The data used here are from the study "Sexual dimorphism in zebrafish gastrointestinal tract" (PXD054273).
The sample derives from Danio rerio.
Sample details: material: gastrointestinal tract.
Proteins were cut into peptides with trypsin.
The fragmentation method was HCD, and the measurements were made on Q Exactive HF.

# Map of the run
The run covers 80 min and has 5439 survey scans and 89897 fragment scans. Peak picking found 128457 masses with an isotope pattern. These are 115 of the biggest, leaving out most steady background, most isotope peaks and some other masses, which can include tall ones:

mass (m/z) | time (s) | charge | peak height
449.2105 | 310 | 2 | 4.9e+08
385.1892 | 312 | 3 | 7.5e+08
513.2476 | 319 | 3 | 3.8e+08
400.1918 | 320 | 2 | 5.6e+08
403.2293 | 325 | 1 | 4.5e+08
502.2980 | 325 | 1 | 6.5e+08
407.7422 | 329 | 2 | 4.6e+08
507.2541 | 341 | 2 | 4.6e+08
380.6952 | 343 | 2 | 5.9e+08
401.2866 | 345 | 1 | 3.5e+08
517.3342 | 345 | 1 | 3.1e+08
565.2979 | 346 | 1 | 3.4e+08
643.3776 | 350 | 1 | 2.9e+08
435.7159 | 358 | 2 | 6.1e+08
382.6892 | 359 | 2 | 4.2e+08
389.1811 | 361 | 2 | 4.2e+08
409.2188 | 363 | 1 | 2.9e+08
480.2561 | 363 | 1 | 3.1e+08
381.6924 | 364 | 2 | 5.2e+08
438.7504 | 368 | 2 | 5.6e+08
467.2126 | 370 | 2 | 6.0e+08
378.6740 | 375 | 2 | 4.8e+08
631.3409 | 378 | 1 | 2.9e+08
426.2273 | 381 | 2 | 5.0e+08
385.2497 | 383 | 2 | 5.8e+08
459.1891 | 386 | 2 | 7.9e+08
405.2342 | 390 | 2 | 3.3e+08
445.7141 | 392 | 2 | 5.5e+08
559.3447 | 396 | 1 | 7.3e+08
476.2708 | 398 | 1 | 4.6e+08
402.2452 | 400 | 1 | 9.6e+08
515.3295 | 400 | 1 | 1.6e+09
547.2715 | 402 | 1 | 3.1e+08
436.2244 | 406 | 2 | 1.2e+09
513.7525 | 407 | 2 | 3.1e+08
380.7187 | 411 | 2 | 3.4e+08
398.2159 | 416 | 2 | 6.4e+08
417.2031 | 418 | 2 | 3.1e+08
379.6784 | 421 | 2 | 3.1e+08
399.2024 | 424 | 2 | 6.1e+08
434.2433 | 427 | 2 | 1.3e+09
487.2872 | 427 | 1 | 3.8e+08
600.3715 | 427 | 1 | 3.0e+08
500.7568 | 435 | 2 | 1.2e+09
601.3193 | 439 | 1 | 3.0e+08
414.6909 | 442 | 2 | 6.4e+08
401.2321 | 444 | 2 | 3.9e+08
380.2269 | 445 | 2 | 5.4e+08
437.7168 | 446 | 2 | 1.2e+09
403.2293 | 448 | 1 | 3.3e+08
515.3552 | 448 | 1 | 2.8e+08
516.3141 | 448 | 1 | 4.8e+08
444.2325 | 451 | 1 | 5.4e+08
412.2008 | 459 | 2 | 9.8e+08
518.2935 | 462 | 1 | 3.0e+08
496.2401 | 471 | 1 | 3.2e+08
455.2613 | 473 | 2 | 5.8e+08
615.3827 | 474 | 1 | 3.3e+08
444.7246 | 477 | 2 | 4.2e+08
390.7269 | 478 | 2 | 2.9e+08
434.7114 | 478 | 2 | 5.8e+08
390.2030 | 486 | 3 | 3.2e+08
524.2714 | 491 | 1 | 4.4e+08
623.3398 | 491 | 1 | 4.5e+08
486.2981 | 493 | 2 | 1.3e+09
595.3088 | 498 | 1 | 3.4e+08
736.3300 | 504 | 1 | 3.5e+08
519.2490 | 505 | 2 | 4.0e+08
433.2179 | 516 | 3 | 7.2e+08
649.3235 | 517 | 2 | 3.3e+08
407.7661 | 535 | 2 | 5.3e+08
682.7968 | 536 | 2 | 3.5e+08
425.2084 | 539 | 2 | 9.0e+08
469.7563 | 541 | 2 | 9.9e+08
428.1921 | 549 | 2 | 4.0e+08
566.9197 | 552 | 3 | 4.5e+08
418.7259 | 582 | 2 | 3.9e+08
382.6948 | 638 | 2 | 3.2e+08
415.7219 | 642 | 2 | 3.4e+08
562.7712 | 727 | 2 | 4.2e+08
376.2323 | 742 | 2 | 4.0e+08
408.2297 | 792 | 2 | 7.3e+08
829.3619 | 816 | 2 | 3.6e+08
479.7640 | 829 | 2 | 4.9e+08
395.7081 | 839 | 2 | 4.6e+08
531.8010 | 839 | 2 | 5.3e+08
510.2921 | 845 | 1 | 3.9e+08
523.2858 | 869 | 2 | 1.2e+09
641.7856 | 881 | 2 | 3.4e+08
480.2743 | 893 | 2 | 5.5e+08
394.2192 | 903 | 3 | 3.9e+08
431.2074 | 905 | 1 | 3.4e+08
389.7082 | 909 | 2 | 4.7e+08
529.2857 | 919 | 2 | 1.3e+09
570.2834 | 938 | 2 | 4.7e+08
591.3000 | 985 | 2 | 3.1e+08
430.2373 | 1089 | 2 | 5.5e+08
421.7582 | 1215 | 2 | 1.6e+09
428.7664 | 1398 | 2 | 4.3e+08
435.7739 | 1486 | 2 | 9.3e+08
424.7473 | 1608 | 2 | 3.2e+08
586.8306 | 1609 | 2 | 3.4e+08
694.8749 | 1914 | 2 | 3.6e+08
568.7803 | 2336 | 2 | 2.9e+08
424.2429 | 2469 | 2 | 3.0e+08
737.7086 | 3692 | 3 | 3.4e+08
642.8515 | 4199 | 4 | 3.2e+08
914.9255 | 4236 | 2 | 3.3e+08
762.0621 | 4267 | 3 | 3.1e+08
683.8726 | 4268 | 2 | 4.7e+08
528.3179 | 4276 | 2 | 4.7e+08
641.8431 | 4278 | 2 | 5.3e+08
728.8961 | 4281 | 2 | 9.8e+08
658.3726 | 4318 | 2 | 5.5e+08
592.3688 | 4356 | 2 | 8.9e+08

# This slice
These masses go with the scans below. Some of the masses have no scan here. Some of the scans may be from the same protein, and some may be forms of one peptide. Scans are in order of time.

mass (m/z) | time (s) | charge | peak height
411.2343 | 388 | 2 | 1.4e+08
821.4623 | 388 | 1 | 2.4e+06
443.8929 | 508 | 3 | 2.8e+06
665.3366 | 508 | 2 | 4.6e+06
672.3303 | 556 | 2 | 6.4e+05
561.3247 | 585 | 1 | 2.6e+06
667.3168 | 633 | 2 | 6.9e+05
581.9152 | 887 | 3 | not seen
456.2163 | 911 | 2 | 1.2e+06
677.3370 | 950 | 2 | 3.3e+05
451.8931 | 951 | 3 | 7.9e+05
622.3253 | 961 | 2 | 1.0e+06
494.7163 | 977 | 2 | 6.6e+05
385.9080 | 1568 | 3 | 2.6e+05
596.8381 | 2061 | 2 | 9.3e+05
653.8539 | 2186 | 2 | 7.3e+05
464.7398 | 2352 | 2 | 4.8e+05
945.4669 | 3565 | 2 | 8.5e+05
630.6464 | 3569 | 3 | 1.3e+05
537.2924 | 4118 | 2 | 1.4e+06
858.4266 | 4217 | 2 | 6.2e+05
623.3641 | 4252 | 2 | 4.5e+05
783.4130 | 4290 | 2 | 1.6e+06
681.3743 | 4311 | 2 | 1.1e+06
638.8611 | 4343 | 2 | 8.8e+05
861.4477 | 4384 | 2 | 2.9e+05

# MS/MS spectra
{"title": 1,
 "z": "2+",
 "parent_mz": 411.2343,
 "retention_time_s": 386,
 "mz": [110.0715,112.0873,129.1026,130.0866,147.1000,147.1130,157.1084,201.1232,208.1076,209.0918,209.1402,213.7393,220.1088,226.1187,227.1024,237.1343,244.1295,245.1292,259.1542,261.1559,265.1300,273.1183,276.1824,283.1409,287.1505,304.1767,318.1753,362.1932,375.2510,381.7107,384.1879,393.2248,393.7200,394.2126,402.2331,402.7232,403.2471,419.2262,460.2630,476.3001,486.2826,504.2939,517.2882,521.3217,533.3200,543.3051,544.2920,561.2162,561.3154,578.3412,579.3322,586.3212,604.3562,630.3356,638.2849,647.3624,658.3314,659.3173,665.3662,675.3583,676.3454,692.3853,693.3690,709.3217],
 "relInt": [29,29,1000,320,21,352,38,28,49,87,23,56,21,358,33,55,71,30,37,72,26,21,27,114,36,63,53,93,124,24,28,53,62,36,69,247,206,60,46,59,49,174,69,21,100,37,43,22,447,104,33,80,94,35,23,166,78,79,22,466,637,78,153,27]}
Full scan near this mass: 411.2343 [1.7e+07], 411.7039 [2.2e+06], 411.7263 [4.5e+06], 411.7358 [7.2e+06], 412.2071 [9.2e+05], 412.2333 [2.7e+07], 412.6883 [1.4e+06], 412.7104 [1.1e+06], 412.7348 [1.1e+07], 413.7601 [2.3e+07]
Peak identities: 147.11 (y1 +K) | 261.16 (y2 +N) | 318.18 (y3 +G) | 419.23 (y4 +T) | 665.37 (y6 +FV) | 304.18 (b2 +RF) | 403.25 (b3 +V) | 504.29 (b4 +T) | 561.32 (b5 +G) | 675.36 (b6 +N) | 129.10 (y1-H2O) | 130.09 (y1-NH3) | 244.13 (y2-NH3) | 287.15 (b2-NH3) | 486.28 (b4-H2O) | 543.31 (b5-H2O) | 544.29 (b5-NH3) | 658.33 (b6-NH3) | 276.18 (a2) | 375.25 (a3) | 476.30 (a4) | 533.32 (a5) | 647.36 (a6) | 402.23 (parent-H2O 2+) | 402.72 (parent-NH3 2+) | 201.12 (int(VT)) | 273.12 (int(TGN)) | 112.09 (R-NH3 immonium)
First choice: RFVTGNK (high)

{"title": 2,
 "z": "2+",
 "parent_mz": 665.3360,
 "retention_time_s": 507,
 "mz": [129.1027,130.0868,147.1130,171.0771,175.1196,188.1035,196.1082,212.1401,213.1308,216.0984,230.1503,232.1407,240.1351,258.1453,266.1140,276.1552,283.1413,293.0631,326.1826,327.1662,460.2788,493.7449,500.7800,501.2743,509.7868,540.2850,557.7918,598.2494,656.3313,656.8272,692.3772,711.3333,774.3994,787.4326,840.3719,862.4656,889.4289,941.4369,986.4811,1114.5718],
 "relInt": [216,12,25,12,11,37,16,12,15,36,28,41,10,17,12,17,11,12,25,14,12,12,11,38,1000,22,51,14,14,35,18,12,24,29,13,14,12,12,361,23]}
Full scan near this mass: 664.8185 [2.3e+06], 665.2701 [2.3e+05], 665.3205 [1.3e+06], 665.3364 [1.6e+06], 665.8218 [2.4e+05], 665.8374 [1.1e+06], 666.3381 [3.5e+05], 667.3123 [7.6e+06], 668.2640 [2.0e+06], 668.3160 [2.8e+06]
Peak identities: 147.11 (y1 +K) | 276.16 (y2 +E) | 460.28 (y4 +AL) | 774.40 (y7 +ANE) | 889.43 (y8 +D) | 986.48 (y9 +P) | 493.74 (y9 2+) | 1114.57 (y10 +K) | 557.79 (y10 2+) | 216.10 (b2 +NT) | 941.44 (b9) | 129.10 (y1-H2O) | 130.09 (y1-NH3) | 258.15 (y2-H2O) | 326.18 (b3-H2O) | 327.17 (b3-NH3) | 188.10 (a2) | 656.33 (parent-H2O 2+) | 656.83 (parent-NH3 2+) | 598.25 (int(PDANEA))
First choice: NTKPDANEALEK (high)

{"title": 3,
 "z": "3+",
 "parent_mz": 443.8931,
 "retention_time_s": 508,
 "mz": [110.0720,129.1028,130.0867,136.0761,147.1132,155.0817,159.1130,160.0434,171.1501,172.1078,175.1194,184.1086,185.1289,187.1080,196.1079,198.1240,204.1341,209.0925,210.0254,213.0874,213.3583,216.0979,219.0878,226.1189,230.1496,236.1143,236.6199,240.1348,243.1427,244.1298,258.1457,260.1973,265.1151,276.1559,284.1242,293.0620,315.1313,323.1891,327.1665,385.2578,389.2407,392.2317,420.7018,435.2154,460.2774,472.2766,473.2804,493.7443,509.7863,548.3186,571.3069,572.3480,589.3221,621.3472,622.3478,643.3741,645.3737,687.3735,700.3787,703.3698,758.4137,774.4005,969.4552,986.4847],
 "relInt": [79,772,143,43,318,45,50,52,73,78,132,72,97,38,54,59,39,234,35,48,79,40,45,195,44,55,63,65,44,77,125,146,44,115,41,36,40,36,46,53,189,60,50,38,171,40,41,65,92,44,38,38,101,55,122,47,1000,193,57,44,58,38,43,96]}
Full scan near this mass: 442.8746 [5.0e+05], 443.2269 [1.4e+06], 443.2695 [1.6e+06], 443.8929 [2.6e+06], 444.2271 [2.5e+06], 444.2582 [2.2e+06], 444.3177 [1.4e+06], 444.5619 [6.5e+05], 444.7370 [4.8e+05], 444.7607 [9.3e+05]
The same neutral mass as scan 2, in a different charge state and at about the same time. The peaks in common include that scan's b2, y1, y2, y4, y7, y9 and y9 2+.
Peak identities: 147.11 (y1 +K) | 276.16 (y2 +E) | 389.24 (y3 +L) | 460.28 (y4 +A) | 589.32 (y5 +E) | 703.37 (y6 +N) | 774.40 (y7 +A) | 986.48 (y9 +PD) | 493.74 (y9 2+) | 216.10 (b2 +NT) | 129.10 (y1-H2O) | 130.09 (y1-NH3) | 258.15 (y2-H2O) | 571.31 (y5-H2O) | 969.46 (y9-NH3) | 327.17 (b3-NH3) | 284.12 (int(PDA)) | 315.13 (int(ANE))
First choice: NTKPDANEALEK (high)

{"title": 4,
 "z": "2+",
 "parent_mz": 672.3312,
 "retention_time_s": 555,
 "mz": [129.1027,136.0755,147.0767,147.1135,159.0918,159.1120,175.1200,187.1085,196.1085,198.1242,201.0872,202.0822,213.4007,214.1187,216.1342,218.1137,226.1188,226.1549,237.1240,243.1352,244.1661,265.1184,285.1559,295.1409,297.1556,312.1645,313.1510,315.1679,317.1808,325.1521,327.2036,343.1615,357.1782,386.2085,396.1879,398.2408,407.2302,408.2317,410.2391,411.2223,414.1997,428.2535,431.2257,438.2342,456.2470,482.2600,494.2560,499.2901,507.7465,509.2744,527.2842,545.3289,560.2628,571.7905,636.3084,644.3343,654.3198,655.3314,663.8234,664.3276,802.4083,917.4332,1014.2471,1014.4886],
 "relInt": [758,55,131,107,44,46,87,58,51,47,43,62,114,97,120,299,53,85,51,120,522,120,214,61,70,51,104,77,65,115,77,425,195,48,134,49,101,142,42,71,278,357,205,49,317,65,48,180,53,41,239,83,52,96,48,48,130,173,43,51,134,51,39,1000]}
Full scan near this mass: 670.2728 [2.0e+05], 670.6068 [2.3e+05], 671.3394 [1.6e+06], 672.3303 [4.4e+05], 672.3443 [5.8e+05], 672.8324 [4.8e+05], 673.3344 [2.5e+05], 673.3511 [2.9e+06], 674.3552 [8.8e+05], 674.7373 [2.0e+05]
Peak identities: 175.12 (y1 +R) | 802.41 (y7) | 917.43 (y8 +D) | 1014.49 (y9 +P) | 507.75 (y9 2+) | 571.79 (y10 2+ +K) | 202.08 (b2 +NS) | 357.18 (y6-H2O 2+) | 312.16 (b3-H2O) | 313.15 (b3-NH3) | 663.82 (parent-NH3 2+) | 664.33 (parent-NH3 2+ M+1)
First choice: NSKPDANEALER (fairly high)

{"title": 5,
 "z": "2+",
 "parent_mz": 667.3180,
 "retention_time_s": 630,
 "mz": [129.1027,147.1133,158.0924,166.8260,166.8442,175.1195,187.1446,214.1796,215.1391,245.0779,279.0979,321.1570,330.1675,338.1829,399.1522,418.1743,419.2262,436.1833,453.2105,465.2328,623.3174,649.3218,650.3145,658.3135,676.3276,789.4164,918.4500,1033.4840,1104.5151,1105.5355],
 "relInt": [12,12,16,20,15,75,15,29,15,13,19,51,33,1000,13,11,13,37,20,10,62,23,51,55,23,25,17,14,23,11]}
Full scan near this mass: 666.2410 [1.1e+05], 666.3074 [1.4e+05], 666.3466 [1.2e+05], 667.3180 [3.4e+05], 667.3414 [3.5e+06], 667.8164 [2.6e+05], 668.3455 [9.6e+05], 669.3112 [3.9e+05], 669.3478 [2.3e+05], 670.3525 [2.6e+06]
Peak identities: 147.11 (y1 +K) | 419.23 (y4 +SGQ) | 676.33 (y6 +EQ) | 789.42 (y7 +L) | 918.45 (y8 +E) | 1033.48 (y9 +D) | 1104.52 (y10 +A) | 658.31 (b6) | 129.10 (y1-H2O) | 399.15 (b4-NH3)
First choice: QTADELEQSGQK (fairly high)

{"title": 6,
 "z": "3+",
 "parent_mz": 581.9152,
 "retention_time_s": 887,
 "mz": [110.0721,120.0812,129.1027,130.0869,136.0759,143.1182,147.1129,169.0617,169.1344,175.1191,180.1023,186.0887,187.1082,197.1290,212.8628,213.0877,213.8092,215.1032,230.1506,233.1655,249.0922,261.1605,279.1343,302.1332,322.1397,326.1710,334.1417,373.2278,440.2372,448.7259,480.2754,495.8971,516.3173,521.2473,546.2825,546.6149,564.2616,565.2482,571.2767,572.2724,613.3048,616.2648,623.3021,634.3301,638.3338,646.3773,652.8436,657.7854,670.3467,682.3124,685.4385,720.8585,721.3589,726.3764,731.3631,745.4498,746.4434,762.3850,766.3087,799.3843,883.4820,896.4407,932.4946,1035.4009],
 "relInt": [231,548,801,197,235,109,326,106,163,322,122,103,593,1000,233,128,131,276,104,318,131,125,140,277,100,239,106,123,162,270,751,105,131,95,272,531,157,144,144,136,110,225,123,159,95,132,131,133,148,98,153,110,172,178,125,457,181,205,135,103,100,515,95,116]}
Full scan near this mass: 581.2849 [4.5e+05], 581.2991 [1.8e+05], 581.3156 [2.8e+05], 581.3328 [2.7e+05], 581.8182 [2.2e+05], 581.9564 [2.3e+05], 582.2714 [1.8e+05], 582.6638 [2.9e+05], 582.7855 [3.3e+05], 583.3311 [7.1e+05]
Peak identities: none made
First choice: not identified

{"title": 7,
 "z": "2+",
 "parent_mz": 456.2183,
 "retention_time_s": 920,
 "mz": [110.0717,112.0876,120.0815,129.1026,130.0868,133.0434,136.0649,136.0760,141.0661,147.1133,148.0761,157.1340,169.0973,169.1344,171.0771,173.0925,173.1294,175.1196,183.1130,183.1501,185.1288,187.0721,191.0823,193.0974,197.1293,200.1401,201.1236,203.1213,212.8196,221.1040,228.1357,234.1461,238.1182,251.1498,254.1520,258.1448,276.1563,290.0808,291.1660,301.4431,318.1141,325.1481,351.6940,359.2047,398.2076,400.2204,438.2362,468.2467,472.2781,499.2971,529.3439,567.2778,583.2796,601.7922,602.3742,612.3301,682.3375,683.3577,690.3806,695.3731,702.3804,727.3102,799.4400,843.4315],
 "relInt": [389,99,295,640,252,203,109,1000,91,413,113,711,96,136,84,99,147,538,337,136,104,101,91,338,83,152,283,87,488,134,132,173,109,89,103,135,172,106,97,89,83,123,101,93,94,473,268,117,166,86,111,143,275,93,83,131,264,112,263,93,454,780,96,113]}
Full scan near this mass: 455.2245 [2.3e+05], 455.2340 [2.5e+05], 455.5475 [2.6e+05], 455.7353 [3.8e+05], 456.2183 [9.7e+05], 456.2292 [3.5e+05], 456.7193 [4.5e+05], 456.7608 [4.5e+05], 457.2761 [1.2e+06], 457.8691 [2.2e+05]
Peak identities: 147.11 (y1 +K) | 234.15 (y2 +S) | 291.17 (y3 +G) | 438.24 (y4 +F) | 567.28 (y5 +E) | 727.31 (y6 +C[+57.0215]) | 185.13 (b2 +AL) | 129.10 (y1-H2O) | 130.09 (y1-NH3) | 157.13 (a2) | 120.08 (F immonium) | 133.04 (C(cam) immonium)
First choice: ALC[+57.0215]EFGSK (high)

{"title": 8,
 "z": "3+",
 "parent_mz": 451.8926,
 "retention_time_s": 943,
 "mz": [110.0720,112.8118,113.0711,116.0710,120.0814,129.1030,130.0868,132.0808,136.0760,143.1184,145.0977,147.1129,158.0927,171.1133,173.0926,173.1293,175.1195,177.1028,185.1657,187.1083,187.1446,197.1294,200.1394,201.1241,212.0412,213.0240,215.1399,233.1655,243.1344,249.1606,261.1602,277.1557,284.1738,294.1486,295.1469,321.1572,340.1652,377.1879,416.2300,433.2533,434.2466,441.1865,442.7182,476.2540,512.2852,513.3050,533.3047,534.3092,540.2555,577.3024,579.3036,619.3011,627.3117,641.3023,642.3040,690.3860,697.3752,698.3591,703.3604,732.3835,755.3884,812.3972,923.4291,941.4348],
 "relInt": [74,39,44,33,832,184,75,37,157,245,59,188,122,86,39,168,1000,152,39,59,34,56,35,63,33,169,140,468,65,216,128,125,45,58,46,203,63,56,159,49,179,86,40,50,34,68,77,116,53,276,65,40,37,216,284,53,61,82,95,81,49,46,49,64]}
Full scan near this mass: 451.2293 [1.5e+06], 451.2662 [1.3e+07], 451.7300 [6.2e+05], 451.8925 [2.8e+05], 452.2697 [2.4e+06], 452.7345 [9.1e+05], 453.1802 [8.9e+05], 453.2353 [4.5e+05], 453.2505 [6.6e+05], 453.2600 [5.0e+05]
Peak identities: 147.11 (y1 +K) | 284.17 (y2 +H) | 512.29 (y4 +DL) | 627.31 (y5 +D) | 698.36 (y6 +A) | 812.40 (y7 +N) | 941.43 (y8 +E) | 171.11 (b2 +AV) | 129.10 (y1-H2O) | 130.09 (y1-NH3) | 923.43 (y8-H2O) | 143.12 (a2) | 110.07 (H immonium)
First choice: AVLEENADDLHK (fairly high)

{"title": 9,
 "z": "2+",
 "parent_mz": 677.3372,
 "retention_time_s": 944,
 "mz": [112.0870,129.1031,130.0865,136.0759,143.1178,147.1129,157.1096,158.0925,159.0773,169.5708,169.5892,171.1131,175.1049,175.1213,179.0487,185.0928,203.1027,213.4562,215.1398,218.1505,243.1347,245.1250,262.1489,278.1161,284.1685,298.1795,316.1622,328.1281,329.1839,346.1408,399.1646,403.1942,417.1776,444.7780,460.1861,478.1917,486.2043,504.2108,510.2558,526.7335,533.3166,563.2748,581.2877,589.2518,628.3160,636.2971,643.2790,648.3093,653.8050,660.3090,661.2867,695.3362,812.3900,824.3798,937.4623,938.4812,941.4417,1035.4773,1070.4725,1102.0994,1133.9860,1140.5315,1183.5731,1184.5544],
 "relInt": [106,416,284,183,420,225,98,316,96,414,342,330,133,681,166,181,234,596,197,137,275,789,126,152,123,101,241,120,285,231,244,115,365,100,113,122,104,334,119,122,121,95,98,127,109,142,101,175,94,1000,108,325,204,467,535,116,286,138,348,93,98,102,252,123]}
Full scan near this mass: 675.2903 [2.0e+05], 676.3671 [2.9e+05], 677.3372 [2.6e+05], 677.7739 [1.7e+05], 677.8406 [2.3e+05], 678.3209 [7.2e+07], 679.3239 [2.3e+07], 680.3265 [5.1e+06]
The same neutral mass as scan 8, at another charge and at about the same time. Recurring here: scan 8's b2, y1, y2, y7 and y8.
Peak identities: 147.11 (y1 +K) | 284.17 (y2 +H) | 812.39 (y7) | 941.44 (y8 +E) | 1070.47 (y9 +E) | 1183.57 (y10 +L) | 171.11 (b2 +AV) | 129.10 (y1-H2O) | 130.09 (y1-NH3) | 526.73 (y9-H2O 2+) | 824.38 (b8-H2O) | 143.12 (a2)
First choice: AVLEENADDLHK (high)

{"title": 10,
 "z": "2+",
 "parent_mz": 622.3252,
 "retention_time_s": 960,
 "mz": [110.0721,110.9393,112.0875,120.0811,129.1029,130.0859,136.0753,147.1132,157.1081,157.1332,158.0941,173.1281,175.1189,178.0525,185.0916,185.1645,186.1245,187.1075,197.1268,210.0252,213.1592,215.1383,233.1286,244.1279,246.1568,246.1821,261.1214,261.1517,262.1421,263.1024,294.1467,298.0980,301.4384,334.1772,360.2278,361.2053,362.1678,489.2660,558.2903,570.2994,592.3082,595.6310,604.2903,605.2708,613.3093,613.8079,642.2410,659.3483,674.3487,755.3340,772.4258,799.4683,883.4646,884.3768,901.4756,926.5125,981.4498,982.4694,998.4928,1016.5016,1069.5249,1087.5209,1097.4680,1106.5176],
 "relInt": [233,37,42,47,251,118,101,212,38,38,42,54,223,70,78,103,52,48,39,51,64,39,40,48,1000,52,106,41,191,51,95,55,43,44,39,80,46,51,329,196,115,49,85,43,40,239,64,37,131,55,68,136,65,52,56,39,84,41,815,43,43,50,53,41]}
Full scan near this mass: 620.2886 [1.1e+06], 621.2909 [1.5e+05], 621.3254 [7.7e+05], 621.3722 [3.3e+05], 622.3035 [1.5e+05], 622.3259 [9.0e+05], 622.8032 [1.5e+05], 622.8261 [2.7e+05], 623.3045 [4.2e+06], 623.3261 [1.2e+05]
Peak identities: 175.12 (y1 +R) | 246.16 (y2 +A) | 674.35 (y6) | 1016.50 (y9 +LND) | 570.30 (b5) | 883.46 (b8 +IAE) | 998.49 (b9 +D) | 1069.52 (b10 +A) | 157.11 (y1-H2O) | 158.09 (y1-NH3) | 613.81 (parent-NH3 2+) | 112.09 (R-NH3 immonium)
First choice: RALNDIAEDAR (medium)

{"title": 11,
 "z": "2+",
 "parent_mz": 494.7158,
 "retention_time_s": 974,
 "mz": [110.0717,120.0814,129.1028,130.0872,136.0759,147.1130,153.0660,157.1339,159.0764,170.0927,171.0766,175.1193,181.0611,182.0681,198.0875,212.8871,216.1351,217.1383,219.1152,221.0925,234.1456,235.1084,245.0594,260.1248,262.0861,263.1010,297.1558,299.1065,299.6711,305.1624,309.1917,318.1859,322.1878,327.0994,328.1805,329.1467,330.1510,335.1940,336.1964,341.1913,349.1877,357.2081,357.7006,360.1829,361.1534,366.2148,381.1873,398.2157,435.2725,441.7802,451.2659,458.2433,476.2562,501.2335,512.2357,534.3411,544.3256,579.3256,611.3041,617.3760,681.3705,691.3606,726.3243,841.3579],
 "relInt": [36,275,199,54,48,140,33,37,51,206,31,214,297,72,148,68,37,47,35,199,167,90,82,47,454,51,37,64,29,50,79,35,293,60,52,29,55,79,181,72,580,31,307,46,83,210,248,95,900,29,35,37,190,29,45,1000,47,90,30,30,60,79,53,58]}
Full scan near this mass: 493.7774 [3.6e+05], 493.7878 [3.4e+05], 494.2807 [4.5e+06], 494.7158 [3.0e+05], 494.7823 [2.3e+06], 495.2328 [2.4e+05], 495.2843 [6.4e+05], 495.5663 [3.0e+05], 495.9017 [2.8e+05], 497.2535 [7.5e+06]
Peak identities: 147.11 (y1 +K) | 512.24 (y4 +SYD) | 611.30 (y5 +V) | 726.32 (y6 +D) | 841.36 (y7 +D) | 263.10 (b2 +FD) | 129.10 (y1-H2O) | 130.09 (y1-NH3) | 235.11 (a2) | 120.08 (F immonium) | 136.08 (Y immonium)
First choice: FDDVSYDK (fairly high)

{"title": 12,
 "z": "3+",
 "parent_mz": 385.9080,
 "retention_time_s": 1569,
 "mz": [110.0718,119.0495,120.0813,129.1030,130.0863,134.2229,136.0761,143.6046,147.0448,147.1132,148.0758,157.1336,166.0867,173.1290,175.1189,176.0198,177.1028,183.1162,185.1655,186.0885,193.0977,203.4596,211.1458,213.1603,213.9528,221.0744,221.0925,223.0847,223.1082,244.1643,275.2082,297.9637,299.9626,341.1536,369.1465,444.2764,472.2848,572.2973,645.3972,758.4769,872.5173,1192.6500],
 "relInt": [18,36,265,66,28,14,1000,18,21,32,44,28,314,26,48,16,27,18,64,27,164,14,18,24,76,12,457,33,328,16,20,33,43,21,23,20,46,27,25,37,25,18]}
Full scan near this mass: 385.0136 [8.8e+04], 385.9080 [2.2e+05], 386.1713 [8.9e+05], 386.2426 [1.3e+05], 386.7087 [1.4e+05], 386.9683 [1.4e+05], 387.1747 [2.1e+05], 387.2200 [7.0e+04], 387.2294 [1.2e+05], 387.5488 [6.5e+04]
Peak identities: 147.11 (y1 +K) | 275.21 (y2 +K) | 645.40 (y5 +EQL) | 758.48 (y6 +L) | 872.52 (y7 +N) | 472.28 (y8 2+ +A) | 213.16 (b2 +VL) | 129.10 (y1-H2O) | 130.09 (y1-NH3) | 185.17 (a2)
First choice: VLANLEQLKK (fairly high)

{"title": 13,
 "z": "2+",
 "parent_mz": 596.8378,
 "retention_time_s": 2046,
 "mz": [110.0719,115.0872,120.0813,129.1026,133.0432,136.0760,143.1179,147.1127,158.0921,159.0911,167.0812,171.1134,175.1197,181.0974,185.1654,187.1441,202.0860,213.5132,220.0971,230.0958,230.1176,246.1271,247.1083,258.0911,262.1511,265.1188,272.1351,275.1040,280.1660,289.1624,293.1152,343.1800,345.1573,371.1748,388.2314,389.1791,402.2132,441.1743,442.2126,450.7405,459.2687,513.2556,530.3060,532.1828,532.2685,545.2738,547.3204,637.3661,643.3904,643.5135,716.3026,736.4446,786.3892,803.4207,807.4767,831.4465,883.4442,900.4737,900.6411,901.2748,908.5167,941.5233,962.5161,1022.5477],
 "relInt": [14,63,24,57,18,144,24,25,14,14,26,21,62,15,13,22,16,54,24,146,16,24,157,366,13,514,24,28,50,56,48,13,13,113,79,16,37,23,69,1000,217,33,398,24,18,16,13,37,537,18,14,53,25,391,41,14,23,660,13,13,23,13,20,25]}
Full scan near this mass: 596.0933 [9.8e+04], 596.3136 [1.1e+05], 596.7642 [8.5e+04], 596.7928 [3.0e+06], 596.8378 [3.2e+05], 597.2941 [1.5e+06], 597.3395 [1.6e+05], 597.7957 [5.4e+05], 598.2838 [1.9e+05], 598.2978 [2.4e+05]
Peak identities: 175.12 (y1 +R) | 262.15 (y2 +S) | 637.37 (y5 +YLV) | 736.44 (y6 +V) | 807.48 (y7 +A) | 908.52 (y8 +T) | 1022.55 (y9 +N) | 171.11 (b2 +VA) | 158.09 (y1-NH3) | 143.12 (a2) | 136.08 (Y immonium)
First choice: VANTAVYLVSR (fairly high)
Probable second peptide in the scan: EYPC[+57.0215]LAAVNR, charge 2, m/z 596.79; its peaks: 289.16 (y2) | 293.12 (b2) | 388.23 (y3) | 459.27 (y4) | 530.31 (y5) | 643.39 (y6) | 803.42 (y7) | 900.47 (y8)

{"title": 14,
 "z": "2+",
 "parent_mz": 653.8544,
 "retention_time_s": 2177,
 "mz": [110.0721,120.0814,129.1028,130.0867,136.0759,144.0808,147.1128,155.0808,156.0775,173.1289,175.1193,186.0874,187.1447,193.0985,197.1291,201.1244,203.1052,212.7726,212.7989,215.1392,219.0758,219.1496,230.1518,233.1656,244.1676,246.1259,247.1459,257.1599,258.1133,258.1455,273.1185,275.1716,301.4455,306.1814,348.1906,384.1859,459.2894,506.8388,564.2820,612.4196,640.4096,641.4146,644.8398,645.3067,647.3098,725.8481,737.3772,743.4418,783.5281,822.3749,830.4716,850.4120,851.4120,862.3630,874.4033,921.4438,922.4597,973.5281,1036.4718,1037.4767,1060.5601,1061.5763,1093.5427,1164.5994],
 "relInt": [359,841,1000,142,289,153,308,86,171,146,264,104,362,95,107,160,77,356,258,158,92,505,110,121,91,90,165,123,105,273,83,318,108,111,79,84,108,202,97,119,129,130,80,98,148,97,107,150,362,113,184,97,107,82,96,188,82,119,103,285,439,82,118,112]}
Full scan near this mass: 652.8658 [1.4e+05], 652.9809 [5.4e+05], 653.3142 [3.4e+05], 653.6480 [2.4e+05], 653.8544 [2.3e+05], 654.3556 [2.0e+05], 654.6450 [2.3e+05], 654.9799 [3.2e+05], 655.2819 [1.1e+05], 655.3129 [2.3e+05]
Peak identities: 147.11 (y1 +K) | 459.29 (y4 +AQL) | 743.44 (y7 +NAV) | 830.47 (y8 +S) | 1060.56 (y10 +TE) | 247.15 (b2 +FV) | 348.19 (b3 +T) | 129.10 (y1-H2O) | 130.09 (y1-NH3) | 219.15 (a2) | 644.84 (parent-H2O 2+) | 273.12 (int(SNA)) | 120.08 (F immonium)
First choice: FVTESNAVAQLK (low); else FVTESNAVALQK (low)

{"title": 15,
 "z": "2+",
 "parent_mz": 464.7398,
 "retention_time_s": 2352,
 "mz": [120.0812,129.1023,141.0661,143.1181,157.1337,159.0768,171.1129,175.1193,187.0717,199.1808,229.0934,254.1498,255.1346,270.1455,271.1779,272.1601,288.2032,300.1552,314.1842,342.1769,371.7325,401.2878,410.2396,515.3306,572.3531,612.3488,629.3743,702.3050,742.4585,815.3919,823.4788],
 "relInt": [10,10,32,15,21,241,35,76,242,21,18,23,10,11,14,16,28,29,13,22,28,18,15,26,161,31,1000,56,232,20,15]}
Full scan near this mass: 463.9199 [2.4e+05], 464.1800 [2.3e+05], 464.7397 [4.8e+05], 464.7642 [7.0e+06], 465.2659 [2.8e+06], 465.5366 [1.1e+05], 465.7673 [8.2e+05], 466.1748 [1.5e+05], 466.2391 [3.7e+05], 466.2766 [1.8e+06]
Peak identities: 175.12 (y1 +R) | 702.31 (y5) | 815.39 (y6 +L) | 199.18 (a2) | 120.08 (F immonium)
First choice: ILGC[+57.0215]FYR (fairly high)

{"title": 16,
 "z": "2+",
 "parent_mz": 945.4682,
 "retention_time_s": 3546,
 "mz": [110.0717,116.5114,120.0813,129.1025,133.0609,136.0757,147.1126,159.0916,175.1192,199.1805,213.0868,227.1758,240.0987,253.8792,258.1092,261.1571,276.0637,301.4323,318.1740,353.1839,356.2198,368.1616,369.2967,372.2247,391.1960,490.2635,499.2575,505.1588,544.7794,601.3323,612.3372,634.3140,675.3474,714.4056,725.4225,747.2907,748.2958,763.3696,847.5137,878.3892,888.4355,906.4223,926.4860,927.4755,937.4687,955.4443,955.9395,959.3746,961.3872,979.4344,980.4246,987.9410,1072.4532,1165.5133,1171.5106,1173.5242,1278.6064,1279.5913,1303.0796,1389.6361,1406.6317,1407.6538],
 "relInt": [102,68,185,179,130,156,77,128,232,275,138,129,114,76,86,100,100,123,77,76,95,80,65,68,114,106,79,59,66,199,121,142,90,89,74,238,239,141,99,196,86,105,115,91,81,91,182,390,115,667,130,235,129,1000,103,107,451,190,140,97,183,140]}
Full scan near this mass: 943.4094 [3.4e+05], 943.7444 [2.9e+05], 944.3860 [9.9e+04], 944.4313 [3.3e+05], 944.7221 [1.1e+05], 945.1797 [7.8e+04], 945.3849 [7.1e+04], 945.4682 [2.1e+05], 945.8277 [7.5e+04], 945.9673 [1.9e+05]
Peak identities: 175.12 (y1 +R) | 391.20 (y3 +SE) | 490.26 (y4 +V) | 634.31 (y6 +GS) | 763.37 (y7 +E) | 878.39 (y8 +D) | 979.43 (y9 +T) | 1165.51 (y10 +W) | 1278.61 (y11 +L) | 227.18 (b2 +LI) | 356.22 (b3 +E) | 612.34 (b5 +QQ) | 725.42 (b6 +L) | 1389.64 (y12-NH3) | 199.18 (a2) | 240.10 (int(EQ-H2O)) | 258.11 (int(EQ)) | 159.09 (W immonium)
First choice: LIEQQLWTDEGSVSER (high)

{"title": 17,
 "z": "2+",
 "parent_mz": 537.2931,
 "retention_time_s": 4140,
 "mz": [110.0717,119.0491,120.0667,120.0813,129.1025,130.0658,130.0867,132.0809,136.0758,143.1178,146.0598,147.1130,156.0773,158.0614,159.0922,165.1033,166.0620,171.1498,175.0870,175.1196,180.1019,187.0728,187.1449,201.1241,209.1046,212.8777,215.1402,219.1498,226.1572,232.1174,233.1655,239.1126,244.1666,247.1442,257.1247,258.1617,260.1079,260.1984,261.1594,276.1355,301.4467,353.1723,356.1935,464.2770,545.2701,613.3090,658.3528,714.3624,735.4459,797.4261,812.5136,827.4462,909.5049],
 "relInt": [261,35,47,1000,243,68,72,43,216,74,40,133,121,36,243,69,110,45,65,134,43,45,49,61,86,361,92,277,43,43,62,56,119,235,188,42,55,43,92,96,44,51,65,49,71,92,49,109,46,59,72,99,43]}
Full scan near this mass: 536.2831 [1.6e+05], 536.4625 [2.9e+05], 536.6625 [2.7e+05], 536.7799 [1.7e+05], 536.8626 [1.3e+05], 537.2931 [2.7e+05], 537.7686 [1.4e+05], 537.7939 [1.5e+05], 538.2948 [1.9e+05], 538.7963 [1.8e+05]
Peak identities: none made
First choice: not identified

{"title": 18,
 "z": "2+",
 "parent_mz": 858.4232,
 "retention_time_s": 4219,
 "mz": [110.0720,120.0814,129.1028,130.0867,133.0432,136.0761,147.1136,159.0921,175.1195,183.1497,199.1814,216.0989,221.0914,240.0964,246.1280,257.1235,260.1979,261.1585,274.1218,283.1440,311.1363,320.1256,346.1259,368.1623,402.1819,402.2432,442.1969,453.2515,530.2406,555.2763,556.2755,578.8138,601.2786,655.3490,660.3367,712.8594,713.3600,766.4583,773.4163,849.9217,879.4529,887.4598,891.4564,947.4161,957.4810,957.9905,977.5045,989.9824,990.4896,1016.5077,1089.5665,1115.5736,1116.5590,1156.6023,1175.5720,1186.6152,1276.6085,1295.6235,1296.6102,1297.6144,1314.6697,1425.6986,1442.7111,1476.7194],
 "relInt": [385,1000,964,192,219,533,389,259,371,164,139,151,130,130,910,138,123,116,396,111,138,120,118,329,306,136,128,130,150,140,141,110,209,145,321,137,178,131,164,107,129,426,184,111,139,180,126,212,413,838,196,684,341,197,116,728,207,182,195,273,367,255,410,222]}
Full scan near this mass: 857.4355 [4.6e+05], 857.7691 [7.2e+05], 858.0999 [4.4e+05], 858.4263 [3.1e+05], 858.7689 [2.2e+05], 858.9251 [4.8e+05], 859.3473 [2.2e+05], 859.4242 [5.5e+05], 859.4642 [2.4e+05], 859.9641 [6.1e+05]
Peak identities: 175.12 (y1 +R) | 402.24 (y3 +NI) | 660.34 (y5 +EE) | 773.42 (y6 +I) | 887.46 (y7 +N) | 1016.51 (y8 +E) | 1115.57 (y9 +V) | 1186.62 (y10 +A) | 1314.67 (y11 +Q) | 274.12 (b2 +C[+57.0215]I) | 402.18 (b3 +Q) | 530.24 (b4 +Q) | 601.28 (b5 +A) | 1425.70 (y12-NH3) | 712.86 (y12-H2O 2+) | 713.36 (y12-NH3 2+) | 133.04 (a1) | 246.13 (a2) | 257.12 (int(QQ))
First choice: C[+57.0215]IQQAVENIEENIR (high)

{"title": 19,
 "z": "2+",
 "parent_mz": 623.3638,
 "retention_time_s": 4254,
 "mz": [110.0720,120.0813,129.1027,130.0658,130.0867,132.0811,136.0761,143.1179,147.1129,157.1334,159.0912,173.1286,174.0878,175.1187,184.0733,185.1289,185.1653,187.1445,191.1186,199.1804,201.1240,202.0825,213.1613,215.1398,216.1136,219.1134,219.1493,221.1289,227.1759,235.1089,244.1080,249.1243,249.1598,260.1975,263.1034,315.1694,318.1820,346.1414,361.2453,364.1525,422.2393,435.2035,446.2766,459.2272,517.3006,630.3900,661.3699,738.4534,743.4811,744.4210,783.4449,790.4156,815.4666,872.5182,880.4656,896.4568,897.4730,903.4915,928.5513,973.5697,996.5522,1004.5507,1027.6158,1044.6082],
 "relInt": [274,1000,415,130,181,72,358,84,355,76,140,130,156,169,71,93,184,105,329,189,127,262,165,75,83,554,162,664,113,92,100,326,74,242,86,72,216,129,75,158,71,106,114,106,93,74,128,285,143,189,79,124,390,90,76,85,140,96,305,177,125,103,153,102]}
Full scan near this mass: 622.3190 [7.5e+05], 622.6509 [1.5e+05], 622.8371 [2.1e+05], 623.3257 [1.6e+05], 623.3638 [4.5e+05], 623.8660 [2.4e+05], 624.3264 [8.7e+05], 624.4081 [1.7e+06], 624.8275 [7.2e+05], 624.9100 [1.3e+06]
Peak identities: 147.11 (y1 +K) | 260.20 (y2 +L) | 517.30 (y4 +EQ) | 630.39 (y5 +L) | 744.42 (y6 +N) | 815.47 (y7 +A) | 928.55 (y8 +L) | 1027.62 (y9 +V) | 219.11 (b2 +AF) | 318.18 (b3 +V) | 129.10 (y1-H2O) | 130.09 (y1-NH3) | 191.12 (a2) | 120.08 (F immonium)
First choice: AFVLANLEQLK (high)

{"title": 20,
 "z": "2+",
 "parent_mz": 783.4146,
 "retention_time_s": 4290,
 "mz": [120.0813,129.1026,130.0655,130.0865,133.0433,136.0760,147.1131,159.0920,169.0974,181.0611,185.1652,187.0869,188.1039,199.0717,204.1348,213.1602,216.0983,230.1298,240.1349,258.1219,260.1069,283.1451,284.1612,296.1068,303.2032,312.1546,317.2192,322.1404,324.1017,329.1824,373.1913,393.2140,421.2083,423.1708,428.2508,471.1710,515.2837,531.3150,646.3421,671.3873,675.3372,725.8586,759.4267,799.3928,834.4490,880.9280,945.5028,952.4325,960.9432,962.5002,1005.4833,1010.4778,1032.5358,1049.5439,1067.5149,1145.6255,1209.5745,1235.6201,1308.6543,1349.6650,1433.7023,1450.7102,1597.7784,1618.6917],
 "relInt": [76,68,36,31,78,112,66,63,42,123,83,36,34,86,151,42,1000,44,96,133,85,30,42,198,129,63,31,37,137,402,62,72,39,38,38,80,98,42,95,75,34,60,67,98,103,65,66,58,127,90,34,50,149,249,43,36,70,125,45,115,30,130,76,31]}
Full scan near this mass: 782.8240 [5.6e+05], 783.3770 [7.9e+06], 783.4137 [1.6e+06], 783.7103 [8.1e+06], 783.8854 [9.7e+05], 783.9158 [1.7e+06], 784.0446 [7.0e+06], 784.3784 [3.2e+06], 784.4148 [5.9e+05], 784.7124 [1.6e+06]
Peak identities: none made
First choice: no reliable match

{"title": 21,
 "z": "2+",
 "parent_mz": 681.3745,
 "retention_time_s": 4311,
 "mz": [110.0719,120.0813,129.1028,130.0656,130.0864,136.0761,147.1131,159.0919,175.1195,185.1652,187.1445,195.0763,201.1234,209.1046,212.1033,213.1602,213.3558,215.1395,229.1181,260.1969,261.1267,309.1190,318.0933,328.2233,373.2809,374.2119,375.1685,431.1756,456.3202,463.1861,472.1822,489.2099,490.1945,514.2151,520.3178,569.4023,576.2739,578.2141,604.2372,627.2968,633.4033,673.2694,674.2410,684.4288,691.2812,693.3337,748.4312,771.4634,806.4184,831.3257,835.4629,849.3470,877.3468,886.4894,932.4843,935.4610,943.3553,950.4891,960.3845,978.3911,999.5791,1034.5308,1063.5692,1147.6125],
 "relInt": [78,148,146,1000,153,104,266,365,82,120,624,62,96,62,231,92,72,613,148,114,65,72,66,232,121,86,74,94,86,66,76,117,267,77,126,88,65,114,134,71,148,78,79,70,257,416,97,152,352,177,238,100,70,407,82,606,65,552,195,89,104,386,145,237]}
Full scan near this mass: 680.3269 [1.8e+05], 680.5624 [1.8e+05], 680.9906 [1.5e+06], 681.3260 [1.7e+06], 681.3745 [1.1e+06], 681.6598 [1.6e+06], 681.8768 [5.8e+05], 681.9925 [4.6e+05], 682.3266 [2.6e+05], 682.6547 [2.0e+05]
Peak identities: 175.12 (y1 +R) | 693.33 (y6) | 806.42 (y7 +I) | 935.46 (y8 +E) | 1034.53 (y9 +V) | 1147.61 (y10 +L) | 215.14 (b2 +TL) | 328.22 (b3 +L) | 187.14 (a2) | 120.08 (F immonium)
First choice: TLLVEIGNAFER (high)

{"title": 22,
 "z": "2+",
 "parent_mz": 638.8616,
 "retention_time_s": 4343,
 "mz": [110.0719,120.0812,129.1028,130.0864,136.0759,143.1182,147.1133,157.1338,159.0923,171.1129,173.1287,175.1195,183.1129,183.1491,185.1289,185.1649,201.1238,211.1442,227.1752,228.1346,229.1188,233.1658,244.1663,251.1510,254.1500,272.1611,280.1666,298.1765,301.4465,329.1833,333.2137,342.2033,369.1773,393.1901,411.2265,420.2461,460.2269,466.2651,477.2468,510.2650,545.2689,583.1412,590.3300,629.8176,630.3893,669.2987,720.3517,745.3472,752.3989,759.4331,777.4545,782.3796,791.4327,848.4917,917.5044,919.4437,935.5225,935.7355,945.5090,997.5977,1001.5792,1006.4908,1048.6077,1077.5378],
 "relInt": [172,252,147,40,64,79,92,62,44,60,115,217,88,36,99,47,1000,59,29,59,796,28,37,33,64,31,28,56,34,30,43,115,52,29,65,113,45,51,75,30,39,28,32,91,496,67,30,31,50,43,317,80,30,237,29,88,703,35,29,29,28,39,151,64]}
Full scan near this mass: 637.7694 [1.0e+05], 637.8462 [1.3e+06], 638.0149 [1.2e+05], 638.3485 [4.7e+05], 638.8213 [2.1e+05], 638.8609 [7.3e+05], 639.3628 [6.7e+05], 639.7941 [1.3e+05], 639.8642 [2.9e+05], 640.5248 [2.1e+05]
Peak identities: 147.11 (y1 +K) | 333.21 (y3 +SV) | 420.25 (y4 +S) | 630.39 (y6 +PL) | 777.45 (y7 +F) | 848.49 (y8 +A) | 935.52 (y9 +S) | 1048.61 (y10 +L) | 229.12 (b2 +DL) | 342.20 (b3 +L) | 129.10 (y1-H2O) | 130.09 (y1-NH3) | 917.50 (y9-H2O) | 411.23 (b4-H2O) | 201.12 (a2) | 183.15 (int(PL-CO)) | 211.14 (int(PL)) | 227.18 (int(LL)) | 254.15 (int(LSA-H2O)) | 272.16 (int(LSA)) | 280.17 (int(PLS-H2O)) | 298.18 (int(PLS)) | 120.08 (F immonium)
First choice: DLLSAFPLSSVK (high)

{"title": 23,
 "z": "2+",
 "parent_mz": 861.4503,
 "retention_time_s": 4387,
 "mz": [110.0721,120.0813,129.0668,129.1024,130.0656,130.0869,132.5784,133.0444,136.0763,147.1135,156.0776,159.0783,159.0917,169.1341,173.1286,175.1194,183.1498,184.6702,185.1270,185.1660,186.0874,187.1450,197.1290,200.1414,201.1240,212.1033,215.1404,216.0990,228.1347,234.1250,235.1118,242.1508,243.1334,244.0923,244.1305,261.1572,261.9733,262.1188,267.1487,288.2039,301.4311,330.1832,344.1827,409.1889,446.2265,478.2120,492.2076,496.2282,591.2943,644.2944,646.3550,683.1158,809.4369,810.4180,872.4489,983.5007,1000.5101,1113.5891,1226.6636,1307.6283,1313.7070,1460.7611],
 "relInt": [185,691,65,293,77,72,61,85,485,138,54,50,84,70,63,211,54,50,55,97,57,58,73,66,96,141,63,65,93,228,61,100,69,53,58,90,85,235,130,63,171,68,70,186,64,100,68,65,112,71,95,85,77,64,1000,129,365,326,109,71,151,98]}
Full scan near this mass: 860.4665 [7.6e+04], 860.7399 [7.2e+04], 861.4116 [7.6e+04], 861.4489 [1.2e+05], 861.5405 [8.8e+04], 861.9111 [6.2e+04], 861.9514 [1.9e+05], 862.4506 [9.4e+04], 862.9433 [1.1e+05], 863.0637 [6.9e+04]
Peak identities: 175.12 (y1 +R) | 288.20 (y2 +L) | 646.36 (y6) | 872.45 (y8 +PE) | 1000.51 (y9 +Q) | 1113.59 (y10 +L) | 1226.66 (y11 +L) | 1313.71 (y12 +S) | 1460.76 (y13 +F) | 262.12 (b2 +NF) | 409.19 (b3 +F) | 496.23 (b4 +S) | 478.21 (b4-H2O) | 591.29 (b5-H2O) | 234.13 (a2) | 129.07 (int(GA)) | 159.08 (int(TG)) | 173.13 (int(SL-CO)) | 201.12 (int(SL)) | 215.14 (int(EL-CO)) | 242.15 (int(LQ)) | 243.13 (int(EL)) | 120.08 (F immonium)
First choice: NFFSLLQPETGAELR (high)

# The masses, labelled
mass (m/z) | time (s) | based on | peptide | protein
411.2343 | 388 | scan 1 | RFVTGNK | rps13
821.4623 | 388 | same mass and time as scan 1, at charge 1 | RFVTGNK | rps13
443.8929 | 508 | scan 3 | NTKPDANEALEK | clic5b
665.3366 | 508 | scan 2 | NTKPDANEALEK | clic5b
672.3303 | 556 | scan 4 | NSKPDANEALER | a variant or close relative of clic5b
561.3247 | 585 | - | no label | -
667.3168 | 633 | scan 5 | QTADELEQSGQK | rrp12
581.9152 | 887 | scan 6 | no label | -
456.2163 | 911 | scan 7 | ALC[+57.0215]EFGSK | ckap5
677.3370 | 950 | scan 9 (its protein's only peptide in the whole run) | AVLEENADDLHK | tmem86b (rests on one peptide)
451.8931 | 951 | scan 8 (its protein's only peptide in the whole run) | AVLEENADDLHK | tmem86b (rests on one peptide)
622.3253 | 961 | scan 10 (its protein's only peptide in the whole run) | RALNDIAEDAR (uncertain) | irgf3, if the peptide is right (rests on one peptide)
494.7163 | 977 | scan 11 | FDDVSYDK | erap1b
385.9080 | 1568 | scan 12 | VLANLEQLKK | rrp12
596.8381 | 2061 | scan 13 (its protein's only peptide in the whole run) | VANTAVYLVSR | ugt8 (rests on one peptide)
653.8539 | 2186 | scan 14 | FVTESNAVAQLK (uncertain) | ckap5, if the peptide is right
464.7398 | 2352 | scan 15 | ILGC[+57.0215]FYR | rrp12
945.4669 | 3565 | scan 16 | LIEQQLWTDEGSVSER | erap1b
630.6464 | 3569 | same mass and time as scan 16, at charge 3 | LIEQQLWTDEGSVSER | erap1b
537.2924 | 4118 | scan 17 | no label | -
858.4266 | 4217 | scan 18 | C[+57.0215]IQQAVENIEENIR | erap1b
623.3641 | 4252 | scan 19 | AFVLANLEQLK | rrp12
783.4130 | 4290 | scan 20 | no label | -
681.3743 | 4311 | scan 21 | TLLVEIGNAFER | rrp12
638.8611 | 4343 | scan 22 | DLLSAFPLSSVK | rrp12
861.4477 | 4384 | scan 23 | NFFSLLQPETGAELR | erap1b

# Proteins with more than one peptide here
- Scans 2, 3 and 4: 2 peptides of Chloride intracellular channel protein (clic5b, Q6NXB5) or of its close relatives.
- Scans 5, 12, 15, 19, 21 and 22: 6 peptides of RRP12-like protein (rrp12, Q4KMF4). These scans cover residues 310-321, 491-497, 596-607, 805-816 and 876-887 of its 1283 residues.
- Scans 11, 16, 18 and 23: 4 peptides of Aminopeptidase (erap1b, A0A8M1PE71). These scans cover residues 445-452, 727-742 and 910-938 of its 963 residues.